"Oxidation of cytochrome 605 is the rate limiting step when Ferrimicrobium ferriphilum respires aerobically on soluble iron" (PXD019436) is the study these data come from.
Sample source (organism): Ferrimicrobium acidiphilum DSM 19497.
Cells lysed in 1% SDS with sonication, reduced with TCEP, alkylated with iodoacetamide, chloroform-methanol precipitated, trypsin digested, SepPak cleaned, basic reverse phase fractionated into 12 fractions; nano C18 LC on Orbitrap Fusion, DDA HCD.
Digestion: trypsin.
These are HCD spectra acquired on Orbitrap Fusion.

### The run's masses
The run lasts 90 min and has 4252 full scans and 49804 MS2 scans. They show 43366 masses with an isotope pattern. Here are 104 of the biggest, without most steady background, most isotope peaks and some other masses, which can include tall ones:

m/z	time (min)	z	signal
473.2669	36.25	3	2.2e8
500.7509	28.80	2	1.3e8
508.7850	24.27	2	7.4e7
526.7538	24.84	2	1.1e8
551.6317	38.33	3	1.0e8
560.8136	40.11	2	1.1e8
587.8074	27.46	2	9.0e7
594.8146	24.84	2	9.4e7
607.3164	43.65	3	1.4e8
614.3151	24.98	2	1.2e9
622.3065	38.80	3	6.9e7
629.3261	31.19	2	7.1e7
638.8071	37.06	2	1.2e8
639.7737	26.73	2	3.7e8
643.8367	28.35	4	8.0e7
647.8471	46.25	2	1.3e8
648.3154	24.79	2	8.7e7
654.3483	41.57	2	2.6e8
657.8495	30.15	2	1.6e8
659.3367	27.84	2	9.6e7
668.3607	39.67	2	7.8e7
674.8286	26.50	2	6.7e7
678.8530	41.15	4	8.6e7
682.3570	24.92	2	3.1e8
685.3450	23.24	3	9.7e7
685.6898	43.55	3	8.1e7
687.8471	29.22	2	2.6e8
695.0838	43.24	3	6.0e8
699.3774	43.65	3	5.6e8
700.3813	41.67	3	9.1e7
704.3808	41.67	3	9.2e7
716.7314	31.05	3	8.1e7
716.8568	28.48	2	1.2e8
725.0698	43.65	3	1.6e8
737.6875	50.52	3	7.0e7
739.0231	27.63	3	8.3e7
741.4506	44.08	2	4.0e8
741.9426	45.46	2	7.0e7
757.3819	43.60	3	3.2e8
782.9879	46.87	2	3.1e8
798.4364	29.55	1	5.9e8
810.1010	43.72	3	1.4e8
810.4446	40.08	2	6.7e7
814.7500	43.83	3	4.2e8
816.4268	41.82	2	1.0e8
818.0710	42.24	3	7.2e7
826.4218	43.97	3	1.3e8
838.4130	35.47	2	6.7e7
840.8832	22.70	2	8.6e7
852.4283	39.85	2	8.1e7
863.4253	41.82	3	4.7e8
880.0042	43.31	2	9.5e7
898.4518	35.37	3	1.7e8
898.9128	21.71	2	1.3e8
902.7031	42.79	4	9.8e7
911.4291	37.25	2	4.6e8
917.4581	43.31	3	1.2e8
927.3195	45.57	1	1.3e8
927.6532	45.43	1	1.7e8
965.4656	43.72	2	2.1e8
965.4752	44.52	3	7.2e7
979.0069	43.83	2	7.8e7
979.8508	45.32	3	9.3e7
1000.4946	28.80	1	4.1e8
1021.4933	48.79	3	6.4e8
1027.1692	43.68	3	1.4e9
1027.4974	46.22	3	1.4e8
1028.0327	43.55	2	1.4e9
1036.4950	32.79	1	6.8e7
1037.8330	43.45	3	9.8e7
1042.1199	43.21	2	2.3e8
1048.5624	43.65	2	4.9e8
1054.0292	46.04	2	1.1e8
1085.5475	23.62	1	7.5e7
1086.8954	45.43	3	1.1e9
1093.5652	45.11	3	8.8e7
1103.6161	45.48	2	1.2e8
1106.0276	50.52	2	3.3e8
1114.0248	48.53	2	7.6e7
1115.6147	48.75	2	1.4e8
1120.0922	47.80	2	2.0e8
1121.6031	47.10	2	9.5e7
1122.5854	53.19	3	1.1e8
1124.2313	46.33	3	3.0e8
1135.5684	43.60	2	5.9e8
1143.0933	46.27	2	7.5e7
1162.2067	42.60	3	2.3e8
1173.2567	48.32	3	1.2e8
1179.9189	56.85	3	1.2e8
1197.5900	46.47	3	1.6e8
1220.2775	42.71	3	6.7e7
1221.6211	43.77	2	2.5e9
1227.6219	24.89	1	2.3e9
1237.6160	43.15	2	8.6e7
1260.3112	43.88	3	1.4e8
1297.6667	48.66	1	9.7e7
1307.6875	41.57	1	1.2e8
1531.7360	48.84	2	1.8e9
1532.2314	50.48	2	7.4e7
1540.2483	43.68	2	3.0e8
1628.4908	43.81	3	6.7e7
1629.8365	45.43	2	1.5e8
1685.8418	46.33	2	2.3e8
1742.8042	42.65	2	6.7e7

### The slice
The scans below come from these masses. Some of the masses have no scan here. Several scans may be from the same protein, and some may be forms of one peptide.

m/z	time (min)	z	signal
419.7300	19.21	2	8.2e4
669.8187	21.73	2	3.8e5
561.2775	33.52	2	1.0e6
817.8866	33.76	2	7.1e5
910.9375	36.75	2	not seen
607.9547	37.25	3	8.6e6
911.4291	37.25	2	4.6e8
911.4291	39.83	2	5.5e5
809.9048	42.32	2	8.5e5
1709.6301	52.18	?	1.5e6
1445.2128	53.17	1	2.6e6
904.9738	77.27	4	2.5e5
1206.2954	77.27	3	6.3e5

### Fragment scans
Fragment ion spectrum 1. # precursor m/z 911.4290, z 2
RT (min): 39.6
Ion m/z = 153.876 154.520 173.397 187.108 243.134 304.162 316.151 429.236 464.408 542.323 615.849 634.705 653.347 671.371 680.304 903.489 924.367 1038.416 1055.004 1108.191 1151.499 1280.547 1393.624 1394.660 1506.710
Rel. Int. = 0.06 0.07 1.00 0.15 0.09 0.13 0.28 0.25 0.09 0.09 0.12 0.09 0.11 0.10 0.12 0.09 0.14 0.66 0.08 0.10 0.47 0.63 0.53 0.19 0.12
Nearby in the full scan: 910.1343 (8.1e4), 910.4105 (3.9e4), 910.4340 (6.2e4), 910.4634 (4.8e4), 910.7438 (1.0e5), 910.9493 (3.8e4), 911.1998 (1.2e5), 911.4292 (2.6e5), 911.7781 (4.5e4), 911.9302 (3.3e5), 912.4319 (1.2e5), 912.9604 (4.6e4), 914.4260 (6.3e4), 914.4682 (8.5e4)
Labelled peaks: y2 304.162, y5 680.304, y7 924.367, y8 1038.416, y9 1151.499, y10 1280.547, y11 1393.624, y12 1506.710, b2 187.108, b3 316.151, b4 429.236, b5 542.323, b6 671.371, b6-H2O 653.347, internal-EI 243.134
Potential peptides: {"SVEILELNDQ(deam)NFDER": "95%"}
Source protein: Thioredoxin (trxA2, A0A0D8FT52)

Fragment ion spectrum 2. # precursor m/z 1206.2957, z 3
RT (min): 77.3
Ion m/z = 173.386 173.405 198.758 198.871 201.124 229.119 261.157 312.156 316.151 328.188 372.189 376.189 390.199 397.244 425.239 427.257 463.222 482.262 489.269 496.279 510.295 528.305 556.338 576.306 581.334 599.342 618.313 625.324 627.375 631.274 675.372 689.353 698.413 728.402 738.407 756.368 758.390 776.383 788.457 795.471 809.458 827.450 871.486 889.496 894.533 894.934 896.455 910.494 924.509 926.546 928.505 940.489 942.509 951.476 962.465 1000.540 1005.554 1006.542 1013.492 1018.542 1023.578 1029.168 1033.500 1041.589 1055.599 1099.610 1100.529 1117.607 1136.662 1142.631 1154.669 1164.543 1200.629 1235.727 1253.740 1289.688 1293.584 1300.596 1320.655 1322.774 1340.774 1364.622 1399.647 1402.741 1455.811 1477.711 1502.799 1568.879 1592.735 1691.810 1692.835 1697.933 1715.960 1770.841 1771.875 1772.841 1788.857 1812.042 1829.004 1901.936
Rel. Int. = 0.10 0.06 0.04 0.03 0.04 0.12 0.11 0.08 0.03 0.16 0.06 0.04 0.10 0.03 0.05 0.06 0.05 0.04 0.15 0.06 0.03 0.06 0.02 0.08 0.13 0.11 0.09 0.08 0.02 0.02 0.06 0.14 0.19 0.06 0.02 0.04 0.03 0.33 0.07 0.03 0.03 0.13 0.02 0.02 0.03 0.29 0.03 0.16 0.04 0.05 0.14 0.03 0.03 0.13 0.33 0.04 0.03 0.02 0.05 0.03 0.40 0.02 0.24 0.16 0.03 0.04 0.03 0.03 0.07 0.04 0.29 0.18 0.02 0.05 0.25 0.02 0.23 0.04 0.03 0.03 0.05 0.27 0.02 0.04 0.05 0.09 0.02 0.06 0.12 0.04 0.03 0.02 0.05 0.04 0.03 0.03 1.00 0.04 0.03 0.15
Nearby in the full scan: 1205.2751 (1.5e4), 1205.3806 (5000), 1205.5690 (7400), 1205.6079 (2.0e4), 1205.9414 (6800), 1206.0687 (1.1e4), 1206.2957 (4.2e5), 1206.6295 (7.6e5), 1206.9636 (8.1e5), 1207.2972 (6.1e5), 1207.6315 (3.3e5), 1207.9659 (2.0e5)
Labelled peaks: y2 261.157, y3 390.199, y4 489.269, y5 618.313, y6 689.353, y7 776.383, y8 962.465, y9 1033.500, y10 1164.543, y11 1293.584, y12 1364.622, y13 1477.711, y14 1592.735, y15 1691.810, y16 1788.857, y16^2 894.934, y17 1901.936, y17^2 951.476, b2 229.119, b3 328.188, b4 427.257, b5 528.305, b6 599.342, b7 698.413, b8 827.450, b9 928.505, b10 1041.589, b11 1154.669, b12 1253.740, b13 1340.774, b14 1455.811, b15 1568.879, b16 1715.960, y3-H2O 372.189, y16-H2O 1770.841, b5-H2O 510.295, b6-H2O 581.334, b9-H2O 910.494, b10-H2O 1023.578, b11-H2O 1136.662, b12-H2O 1235.727, b13-H2O 1322.774, b16-H2O 1697.933, a2 201.124, precursor-NH3^3 1200.629, internal-PVD 312.156, internal-SDL 316.151, internal-DLF 376.189, internal-LPVD 425.239, internal-SDLF 463.222, internal-PVDIA 496.279, internal-PVDIAE 625.324
Potential peptides: {"DLVVTAVETLLVSDLFLPVDIAEMAWSAEVENK": "99%"}
Source protein: Uncharacterized protein (FEAC_18280, A0A0D8FTL5)

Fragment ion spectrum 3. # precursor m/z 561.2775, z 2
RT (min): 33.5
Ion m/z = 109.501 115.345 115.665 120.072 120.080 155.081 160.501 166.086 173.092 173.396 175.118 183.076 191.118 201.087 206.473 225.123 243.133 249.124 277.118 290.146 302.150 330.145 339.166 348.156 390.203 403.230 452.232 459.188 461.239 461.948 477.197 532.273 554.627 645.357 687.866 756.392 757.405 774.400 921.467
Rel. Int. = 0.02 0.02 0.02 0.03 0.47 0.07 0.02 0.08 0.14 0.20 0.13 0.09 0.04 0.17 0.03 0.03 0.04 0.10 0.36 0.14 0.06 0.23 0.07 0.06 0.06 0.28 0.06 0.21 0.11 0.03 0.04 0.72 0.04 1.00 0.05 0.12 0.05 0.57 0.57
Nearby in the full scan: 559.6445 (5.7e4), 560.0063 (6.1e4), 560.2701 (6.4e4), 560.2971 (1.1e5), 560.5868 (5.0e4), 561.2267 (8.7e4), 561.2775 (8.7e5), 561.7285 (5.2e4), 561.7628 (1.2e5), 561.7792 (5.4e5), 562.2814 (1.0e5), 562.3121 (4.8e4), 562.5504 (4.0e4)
Labelled peaks: y1 175.118, y2 290.146, y3 403.230, y4 532.273, y5 645.357, y6 774.400, y7 921.467, y7^2 461.239, b2 201.087, b3 348.156, b4 477.197, y6-H2O 756.392, y7-H2O^2 452.232, b2-H2O 183.076, b3-H2O 330.145, b4-H2O 459.188, a2 173.092, internal-EL-H2O 225.123, internal-EL 243.133, internal-FE-CO 249.124, internal-FE 277.118, internal-FEL 390.203, imm. F 120.080
Potential peptides: {"Q(deam)AFELEIDR": "99%"}
Source protein: Transcriptional regulator MraZ (mraZ, A0A0D8FWL5)

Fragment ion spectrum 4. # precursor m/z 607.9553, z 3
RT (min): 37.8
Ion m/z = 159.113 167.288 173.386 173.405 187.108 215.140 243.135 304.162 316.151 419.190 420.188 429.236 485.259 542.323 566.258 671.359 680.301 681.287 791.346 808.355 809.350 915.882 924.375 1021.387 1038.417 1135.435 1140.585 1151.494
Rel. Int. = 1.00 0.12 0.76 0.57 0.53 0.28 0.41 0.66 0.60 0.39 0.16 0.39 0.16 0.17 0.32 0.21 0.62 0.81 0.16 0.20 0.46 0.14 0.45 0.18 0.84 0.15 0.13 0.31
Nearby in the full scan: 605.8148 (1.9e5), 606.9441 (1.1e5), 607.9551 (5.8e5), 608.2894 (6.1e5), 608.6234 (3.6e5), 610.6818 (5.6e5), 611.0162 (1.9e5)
The same neutral mass as scan 1, at another charge, but 2 min earlier. Recurring here: scan 1's b4, b5, b6, y2, y5, y7, y8 and y9.
Labelled peaks: y2 304.162, y3 419.190, y4 566.258, y5 680.301, y6 809.350, y7 924.375, y8 1038.417, y9 1151.494, b2 187.108, b3 316.151, b4 429.236, b5 542.323, b6 671.359, y8-NH3 1021.387, a2 159.113, internal-EI-CO 215.140, internal-EI 243.135, internal-EILE 485.259
Potential peptides: {"SVEILELNDQ(deam)NFDER": "70%", "SVEILELNDQN(deam)FDER": "25%"}
Source protein: Thioredoxin (trxA2, A0A0D8FT52)

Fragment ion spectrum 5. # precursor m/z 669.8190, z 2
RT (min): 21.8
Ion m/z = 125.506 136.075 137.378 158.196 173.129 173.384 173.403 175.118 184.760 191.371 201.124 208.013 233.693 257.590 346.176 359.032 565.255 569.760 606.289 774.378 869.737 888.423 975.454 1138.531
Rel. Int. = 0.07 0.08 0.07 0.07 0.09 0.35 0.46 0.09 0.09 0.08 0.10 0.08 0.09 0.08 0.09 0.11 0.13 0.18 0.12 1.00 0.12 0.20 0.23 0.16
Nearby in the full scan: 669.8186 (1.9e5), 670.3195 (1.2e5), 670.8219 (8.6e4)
Labelled peaks: y1 175.118, y6 606.289, y8 774.378, y9 888.423, y10 975.454, y11 1138.531, y11^2 569.760, b2 201.124, b5 565.255, b3-H2O 346.176, a2 173.129, imm. Y 136.075
Potential peptides: {"VTYSNPASDAASR": "99%"}
Source protein: Putative ribosomal N-acetyltransferase YdaF (ydaF1, A0A0D8FW25)

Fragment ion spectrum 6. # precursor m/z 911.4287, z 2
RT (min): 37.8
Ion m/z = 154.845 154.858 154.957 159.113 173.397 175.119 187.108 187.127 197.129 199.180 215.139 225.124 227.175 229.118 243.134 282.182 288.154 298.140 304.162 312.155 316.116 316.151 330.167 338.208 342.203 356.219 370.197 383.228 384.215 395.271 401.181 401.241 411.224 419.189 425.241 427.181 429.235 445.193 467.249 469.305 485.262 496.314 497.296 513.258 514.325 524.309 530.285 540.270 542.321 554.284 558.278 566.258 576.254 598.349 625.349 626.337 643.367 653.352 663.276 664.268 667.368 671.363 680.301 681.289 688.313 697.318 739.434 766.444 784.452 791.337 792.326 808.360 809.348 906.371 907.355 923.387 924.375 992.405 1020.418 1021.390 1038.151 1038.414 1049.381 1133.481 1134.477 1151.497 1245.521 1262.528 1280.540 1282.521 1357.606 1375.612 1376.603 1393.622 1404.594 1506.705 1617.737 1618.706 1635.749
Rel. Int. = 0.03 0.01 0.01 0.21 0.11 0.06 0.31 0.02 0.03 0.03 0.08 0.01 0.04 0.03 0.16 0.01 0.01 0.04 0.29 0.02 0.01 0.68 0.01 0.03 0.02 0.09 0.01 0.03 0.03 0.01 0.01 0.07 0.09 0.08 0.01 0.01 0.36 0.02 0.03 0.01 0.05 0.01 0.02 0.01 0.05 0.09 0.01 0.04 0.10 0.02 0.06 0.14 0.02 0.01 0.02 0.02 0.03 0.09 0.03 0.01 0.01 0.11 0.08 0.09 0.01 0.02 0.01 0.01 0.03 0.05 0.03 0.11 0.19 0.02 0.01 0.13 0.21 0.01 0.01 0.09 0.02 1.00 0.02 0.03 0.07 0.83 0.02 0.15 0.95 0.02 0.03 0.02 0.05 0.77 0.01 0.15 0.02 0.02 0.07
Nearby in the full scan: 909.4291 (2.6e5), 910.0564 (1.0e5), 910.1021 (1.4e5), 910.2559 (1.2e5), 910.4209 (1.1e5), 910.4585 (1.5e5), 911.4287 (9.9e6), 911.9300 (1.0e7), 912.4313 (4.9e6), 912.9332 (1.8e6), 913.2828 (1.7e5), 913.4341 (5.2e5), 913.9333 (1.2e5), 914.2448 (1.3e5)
The same precursor as scan 1, but 2 min earlier. Shared peaks include scan 1's y2, y5, y7, y8, y9, y10, y11 and y12.
Labelled peaks: y1 175.119, y2 304.162, y3 419.189, y4 566.258, y5 680.301, y6 809.348, y7 924.375, y8 1038.414, y9 1151.497, y9^2 576.254, y10 1280.540, y11 1393.622, y11^2 697.318, y12 1506.705, y13 1635.749, b2 187.108, b3 316.151, b4 429.235, b5 542.321, b6 671.363, b7 784.452, y3-H2O 401.181, y5-NH3 663.276, y6-H2O 791.337, y6-NH3 792.326, y7-H2O 906.371, y7-NH3 907.355, y8-NH3 1021.390, y9-H2O 1133.481, y9-NH3 1134.477, y10-H2O 1262.528, y11-H2O 1375.612, y11-NH3 1376.603, y11-H2O^2 688.313, y13-H2O 1617.737, b3-H2O 298.140, b4-H2O 411.224, b5-H2O 524.309, b6-H2O 653.352, b7-H2O 766.444, a2 159.113, a3 288.154, a4 401.241, a5 514.325, a6 643.367, internal-IL-CO 199.180, internal-EI-CO 215.139, internal-EI-H2O 225.124, internal-IL 227.175, internal-VE 229.118, internal-EI 243.134, internal-EIL-H2O 338.208, internal-VEI 342.203, internal-EIL 356.219, internal-ILEL 469.305, internal-EILE 485.262
Potential peptides: {"SVEILELNDQ(deam)NFDER": "60%", "SVEILELNDQN(deam)FDER": "30%", "SVEILELN(deam)DQNFDER": "5%"}
Source protein: Thioredoxin (trxA2, A0A0D8FT52)

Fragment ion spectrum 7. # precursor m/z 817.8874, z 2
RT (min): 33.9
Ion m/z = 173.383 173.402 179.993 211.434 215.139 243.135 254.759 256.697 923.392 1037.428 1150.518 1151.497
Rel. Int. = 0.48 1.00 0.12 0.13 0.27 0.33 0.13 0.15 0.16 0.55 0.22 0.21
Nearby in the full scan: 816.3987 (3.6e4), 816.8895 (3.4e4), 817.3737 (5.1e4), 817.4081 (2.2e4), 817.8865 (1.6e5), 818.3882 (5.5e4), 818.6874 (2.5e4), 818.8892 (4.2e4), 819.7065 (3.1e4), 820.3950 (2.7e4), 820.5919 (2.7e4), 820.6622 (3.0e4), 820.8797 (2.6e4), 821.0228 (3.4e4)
Labelled peaks: y7 923.392, y8 1037.428, y9 1150.518, b2 243.135, a2 215.139
Potential peptides: {"EILELNDQNFDER": "90%"}
Source protein: Thioredoxin (trxA2, A0A0D8FT52)

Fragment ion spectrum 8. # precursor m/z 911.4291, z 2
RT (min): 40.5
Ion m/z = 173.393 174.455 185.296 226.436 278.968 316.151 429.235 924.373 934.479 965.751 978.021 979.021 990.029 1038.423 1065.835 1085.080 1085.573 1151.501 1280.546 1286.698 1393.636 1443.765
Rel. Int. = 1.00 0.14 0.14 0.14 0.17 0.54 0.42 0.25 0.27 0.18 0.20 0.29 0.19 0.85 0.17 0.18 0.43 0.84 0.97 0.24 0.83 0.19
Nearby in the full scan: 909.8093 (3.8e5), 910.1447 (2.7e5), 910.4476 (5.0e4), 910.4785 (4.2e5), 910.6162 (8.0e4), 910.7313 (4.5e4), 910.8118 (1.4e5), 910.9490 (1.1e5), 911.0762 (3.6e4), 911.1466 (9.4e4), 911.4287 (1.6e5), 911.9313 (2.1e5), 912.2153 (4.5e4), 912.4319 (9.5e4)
Labelled peaks: y7 924.373, y8 1038.423, y9 1151.501, y10 1280.546, y11 1393.636, b3 316.151, b4 429.235
Potential peptides: {"SVEILELNDQ(deam)NFDER": "50%", "SVEILELNDQN(deam)FDER": "35%", "something unlisted": "15%"}
Source protein: Thioredoxin (trxA2, A0A0D8FT52)

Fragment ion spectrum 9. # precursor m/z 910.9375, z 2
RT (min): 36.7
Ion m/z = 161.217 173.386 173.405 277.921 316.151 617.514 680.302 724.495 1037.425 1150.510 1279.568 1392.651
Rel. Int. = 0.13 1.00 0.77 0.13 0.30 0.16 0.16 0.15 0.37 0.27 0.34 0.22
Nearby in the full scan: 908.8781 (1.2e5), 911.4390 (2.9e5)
Compared with scan 1, the neutral mass is about 0.98 Da lighter. The peaks in common include scan 1's b3 and y5. Moved by the same mass: that scan's y8 to 1037.425, y9 to 1150.510, y10 to 1279.568, y11 to 1392.651.
Labelled peaks: y5 680.302, y8 1037.425, y9 1150.510, y10 1279.568, y11 1392.651, b3 316.151
Potential peptides: {"SVEILELNDQNFDER": "90%"}
Source protein: Thioredoxin (trxA2, A0A0D8FT52)

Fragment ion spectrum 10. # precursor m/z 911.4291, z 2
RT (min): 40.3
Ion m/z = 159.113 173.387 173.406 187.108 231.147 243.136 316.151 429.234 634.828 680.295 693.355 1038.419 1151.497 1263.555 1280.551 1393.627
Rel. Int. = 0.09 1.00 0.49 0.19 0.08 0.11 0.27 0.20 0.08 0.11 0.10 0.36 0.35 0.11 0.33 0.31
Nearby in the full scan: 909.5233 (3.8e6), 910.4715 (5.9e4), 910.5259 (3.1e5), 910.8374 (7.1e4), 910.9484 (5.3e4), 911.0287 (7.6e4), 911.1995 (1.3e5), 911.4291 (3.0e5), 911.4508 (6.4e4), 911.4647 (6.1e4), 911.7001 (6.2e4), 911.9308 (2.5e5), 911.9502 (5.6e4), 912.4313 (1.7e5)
Same precursor as scan 1. Recurring here: that scan's b2, b3, b4, y5, y8, y9, y10 and y11.
Labelled peaks: y5 680.295, y8 1038.419, y9 1151.497, y10 1280.551, y11 1393.627, b2 187.108, b3 316.151, b4 429.234, a2 159.113, internal-EI 243.136
Potential peptides: {"SVEILELNDQ(deam)NFDER": "65%", "SVEILELN(deam)DQNFDER": "25%", "SVEILELNDQN(deam)FDER": "5%"}
Source protein: Thioredoxin (trxA2, A0A0D8FT52)

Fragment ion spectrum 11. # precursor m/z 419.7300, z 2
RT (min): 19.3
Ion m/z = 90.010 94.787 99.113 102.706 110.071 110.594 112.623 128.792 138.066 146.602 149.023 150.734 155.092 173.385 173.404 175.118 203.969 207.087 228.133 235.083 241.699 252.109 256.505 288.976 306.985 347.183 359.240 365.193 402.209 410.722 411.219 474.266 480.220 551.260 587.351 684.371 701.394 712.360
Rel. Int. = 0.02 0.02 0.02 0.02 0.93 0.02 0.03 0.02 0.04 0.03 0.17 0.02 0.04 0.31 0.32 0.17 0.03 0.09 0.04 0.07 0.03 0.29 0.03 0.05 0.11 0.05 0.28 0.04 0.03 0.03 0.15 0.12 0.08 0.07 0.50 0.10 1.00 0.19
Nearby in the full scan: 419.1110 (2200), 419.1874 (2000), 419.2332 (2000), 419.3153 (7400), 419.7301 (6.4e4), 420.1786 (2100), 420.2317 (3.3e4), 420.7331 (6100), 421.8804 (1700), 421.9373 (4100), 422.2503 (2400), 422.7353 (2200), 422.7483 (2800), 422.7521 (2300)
Labelled peaks: y1 175.118, y3 359.240, y4 474.266, y5 587.351, y6 701.394, b2 252.109, b3 365.193, b4 480.220, b5 551.260, y6-NH3 684.371, b2-NH3 235.083, b3-H2O 347.183, precursor-H2O^2 410.722, precursor-NH3^2 411.219, internal-NL 228.133, imm. H 110.071
Potential peptides: {"HNLDAIR": "99%"}
Source protein: Ycf48-like protein (hcf1361, A0A0D8FWB3)

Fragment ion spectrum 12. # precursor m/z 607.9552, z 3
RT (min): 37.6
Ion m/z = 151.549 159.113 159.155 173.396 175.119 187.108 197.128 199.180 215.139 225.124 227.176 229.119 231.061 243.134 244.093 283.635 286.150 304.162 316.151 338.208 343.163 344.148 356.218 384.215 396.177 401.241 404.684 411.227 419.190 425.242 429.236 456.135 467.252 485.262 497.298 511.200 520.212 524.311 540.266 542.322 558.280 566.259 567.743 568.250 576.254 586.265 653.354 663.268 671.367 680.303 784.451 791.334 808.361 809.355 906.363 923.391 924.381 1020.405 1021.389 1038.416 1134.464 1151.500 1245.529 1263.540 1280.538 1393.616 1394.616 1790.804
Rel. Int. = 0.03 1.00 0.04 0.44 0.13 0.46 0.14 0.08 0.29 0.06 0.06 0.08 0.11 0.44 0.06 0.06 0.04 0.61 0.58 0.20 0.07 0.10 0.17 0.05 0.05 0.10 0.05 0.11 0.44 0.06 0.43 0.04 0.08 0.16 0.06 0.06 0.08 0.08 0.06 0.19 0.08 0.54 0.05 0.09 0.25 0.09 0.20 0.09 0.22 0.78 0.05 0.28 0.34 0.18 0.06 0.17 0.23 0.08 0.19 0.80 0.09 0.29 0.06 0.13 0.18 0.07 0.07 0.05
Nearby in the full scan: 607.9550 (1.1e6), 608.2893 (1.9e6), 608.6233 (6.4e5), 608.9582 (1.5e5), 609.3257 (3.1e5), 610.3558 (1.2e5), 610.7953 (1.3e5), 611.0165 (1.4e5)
Same neutral mass as scan 1, in a different charge state, but 2 min earlier. A modification may sit on another residue here, which would move the fragments between the two sites. Recurring here: that scan's b5, b6, y2, y5, y8, y9, y10 and y11.
Labelled peaks: y1 175.119, y2 304.162, y3 419.190, y4 566.259, y4^2 283.635, y5 680.303, y6 808.361, y6^2 404.684, y7 923.391, y8 1038.416, y9 1151.500, y9^2 576.254, y10 1280.538, y11 1393.616, b2 187.108, b3 316.151, b4 429.236, b5 542.322, b6 671.367, b7 784.451, y2-H2O 286.150, y6-NH3 791.334, y7-NH3 906.363, y8-H2O 1020.405, y8-NH3 1021.389, y8-NH3^2 511.200, y9-NH3 1134.464, y9-NH3^2 567.743, b4-H2O 411.227, b5-H2O 524.311, b6-H2O 653.354, a2 159.113, a4 401.241, internal-IL-CO 199.180, internal-EI-CO 215.139, internal-EI-H2O 225.124, internal-IL 227.176, internal-VE 229.119, internal-N(deam)D 231.061, internal-EI 243.134, internal-DQ 244.093, internal-EIL-H2O 338.208, internal-LN(deam)D 344.148, internal-EIL 356.218, internal-EILE 485.262, y11+i 1394.616
Potential peptides: {"SVEILELN(deam)DQNFDER": "95%"}
Source protein: Thioredoxin (trxA2, A0A0D8FT52)

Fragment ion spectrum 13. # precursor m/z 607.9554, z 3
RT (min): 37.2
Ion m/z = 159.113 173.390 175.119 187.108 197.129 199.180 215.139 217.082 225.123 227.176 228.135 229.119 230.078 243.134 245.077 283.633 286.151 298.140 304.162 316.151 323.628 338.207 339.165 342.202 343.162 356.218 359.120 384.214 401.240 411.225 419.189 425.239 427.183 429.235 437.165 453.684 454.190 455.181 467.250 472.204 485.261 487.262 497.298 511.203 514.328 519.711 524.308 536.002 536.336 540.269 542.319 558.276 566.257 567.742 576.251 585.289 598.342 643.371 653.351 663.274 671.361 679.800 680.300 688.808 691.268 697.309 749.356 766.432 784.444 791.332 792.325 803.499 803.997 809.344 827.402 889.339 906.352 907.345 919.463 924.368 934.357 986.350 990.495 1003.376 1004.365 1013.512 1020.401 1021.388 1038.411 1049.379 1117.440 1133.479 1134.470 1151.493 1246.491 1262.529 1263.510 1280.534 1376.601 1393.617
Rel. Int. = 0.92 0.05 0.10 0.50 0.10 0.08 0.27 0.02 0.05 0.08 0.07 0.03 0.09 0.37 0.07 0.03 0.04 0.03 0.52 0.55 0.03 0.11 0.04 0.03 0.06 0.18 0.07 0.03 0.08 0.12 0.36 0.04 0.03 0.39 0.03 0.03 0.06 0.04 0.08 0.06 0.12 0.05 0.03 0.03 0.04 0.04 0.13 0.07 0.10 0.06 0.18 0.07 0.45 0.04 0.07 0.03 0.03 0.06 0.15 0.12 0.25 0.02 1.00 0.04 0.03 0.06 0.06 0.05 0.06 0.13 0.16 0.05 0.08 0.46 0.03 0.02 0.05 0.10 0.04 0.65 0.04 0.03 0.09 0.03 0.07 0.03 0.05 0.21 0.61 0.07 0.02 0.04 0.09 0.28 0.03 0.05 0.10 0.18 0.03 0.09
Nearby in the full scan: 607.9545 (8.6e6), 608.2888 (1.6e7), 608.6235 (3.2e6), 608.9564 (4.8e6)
The same precursor as scan 12 and at about the same time. A modification may sit on another residue here, which would move the fragments between the two sites. Recurring here: that scan's y4, y4^2, y5, y8, y9, y9^2, y10 and y11.
Labelled peaks: y1 175.119, y2 304.162, y3 419.189, y4 566.257, y4^2 283.633, y5 680.300, y6 809.344, y7 924.368, y8 1038.411, y8^2 519.711, y9 1151.493, y9^2 576.251, y10 1280.534, y11 1393.617, y11^2 697.309, b2 187.108, b3 316.151, b4 429.235, b5 542.319, b6 671.361, b7 784.444, b9 1013.512, y2-H2O 286.151, y5-NH3 663.274, y6-H2O 791.332, y7-H2O 906.352, y7-NH3 907.345, y7-H2O^2 453.684, y8-H2O 1020.401, y8-NH3 1021.388, y9-H2O 1133.479, y9-NH3 1134.470, y9-NH3^2 567.742, y10-H2O 1262.529, y10-NH3 1263.510, y11-NH3 1376.601, y11-NH3^2 688.808, b3-H2O 298.140, b4-H2O 411.225, b5-H2O 524.308, b6-H2O 653.351, b7-H2O 766.432, a2 159.113, a4 401.240, internal-IL-CO 199.180, internal-EI-CO 215.139, internal-DQ(deam)-CO 217.082, internal-EI-H2O 225.123, internal-IL 227.176, internal-LN 228.135, internal-VE 229.119, internal-ND 230.078, internal-EI 243.134, internal-DQ(deam) 245.077, internal-EIL-H2O 338.207, internal-VEI 342.202, internal-LND 343.162, internal-EIL 356.218, internal-NDQ(deam) 359.120, internal-ELND 472.204, internal-EILE 485.261
Potential peptides: {"SVEILELNDQ(deam)NFDER": "99%"}
Source protein: Thioredoxin (trxA2, A0A0D8FT52)

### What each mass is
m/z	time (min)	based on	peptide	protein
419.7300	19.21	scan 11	HNLDAIR	Ycf48-like protein (A0A0D8FWB3)
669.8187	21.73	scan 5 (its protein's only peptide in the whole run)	VTYSNPASDAASR	ydaF1 (rests on one peptide)
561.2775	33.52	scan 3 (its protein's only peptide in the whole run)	Q(deam)AFELEIDR	mraZ (rests on one peptide)
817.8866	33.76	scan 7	EILELNDQNFDER	trxA2
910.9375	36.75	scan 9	SVEILELNDQNFDER	trxA2
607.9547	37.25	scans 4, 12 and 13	SVEILELNDQ(deam)NFDER	trxA2
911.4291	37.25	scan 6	SVEILELNDQ(deam)NFDER (site uncertain)	trxA2
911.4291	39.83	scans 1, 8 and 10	SVEILELNDQ(deam)NFDER	trxA2
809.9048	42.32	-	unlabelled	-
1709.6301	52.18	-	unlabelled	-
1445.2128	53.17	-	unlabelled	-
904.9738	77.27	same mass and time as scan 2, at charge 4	DLVVTAVETLLVSDLFLPVDIAEMAWSAEVENK	Uncharacterized protein (A0A0D8FTL5)
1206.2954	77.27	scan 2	DLVVTAVETLLVSDLFLPVDIAEMAWSAEVENK	Uncharacterized protein (A0A0D8FTL5)

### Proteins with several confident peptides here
- Scans 1, 4, 6, 7, 8, 9, 10, 12 and 13: 2 peptides of Thioredoxin (trxA2, A0A0D8FT52). These scans cover residues 2-16 of its 110 residues.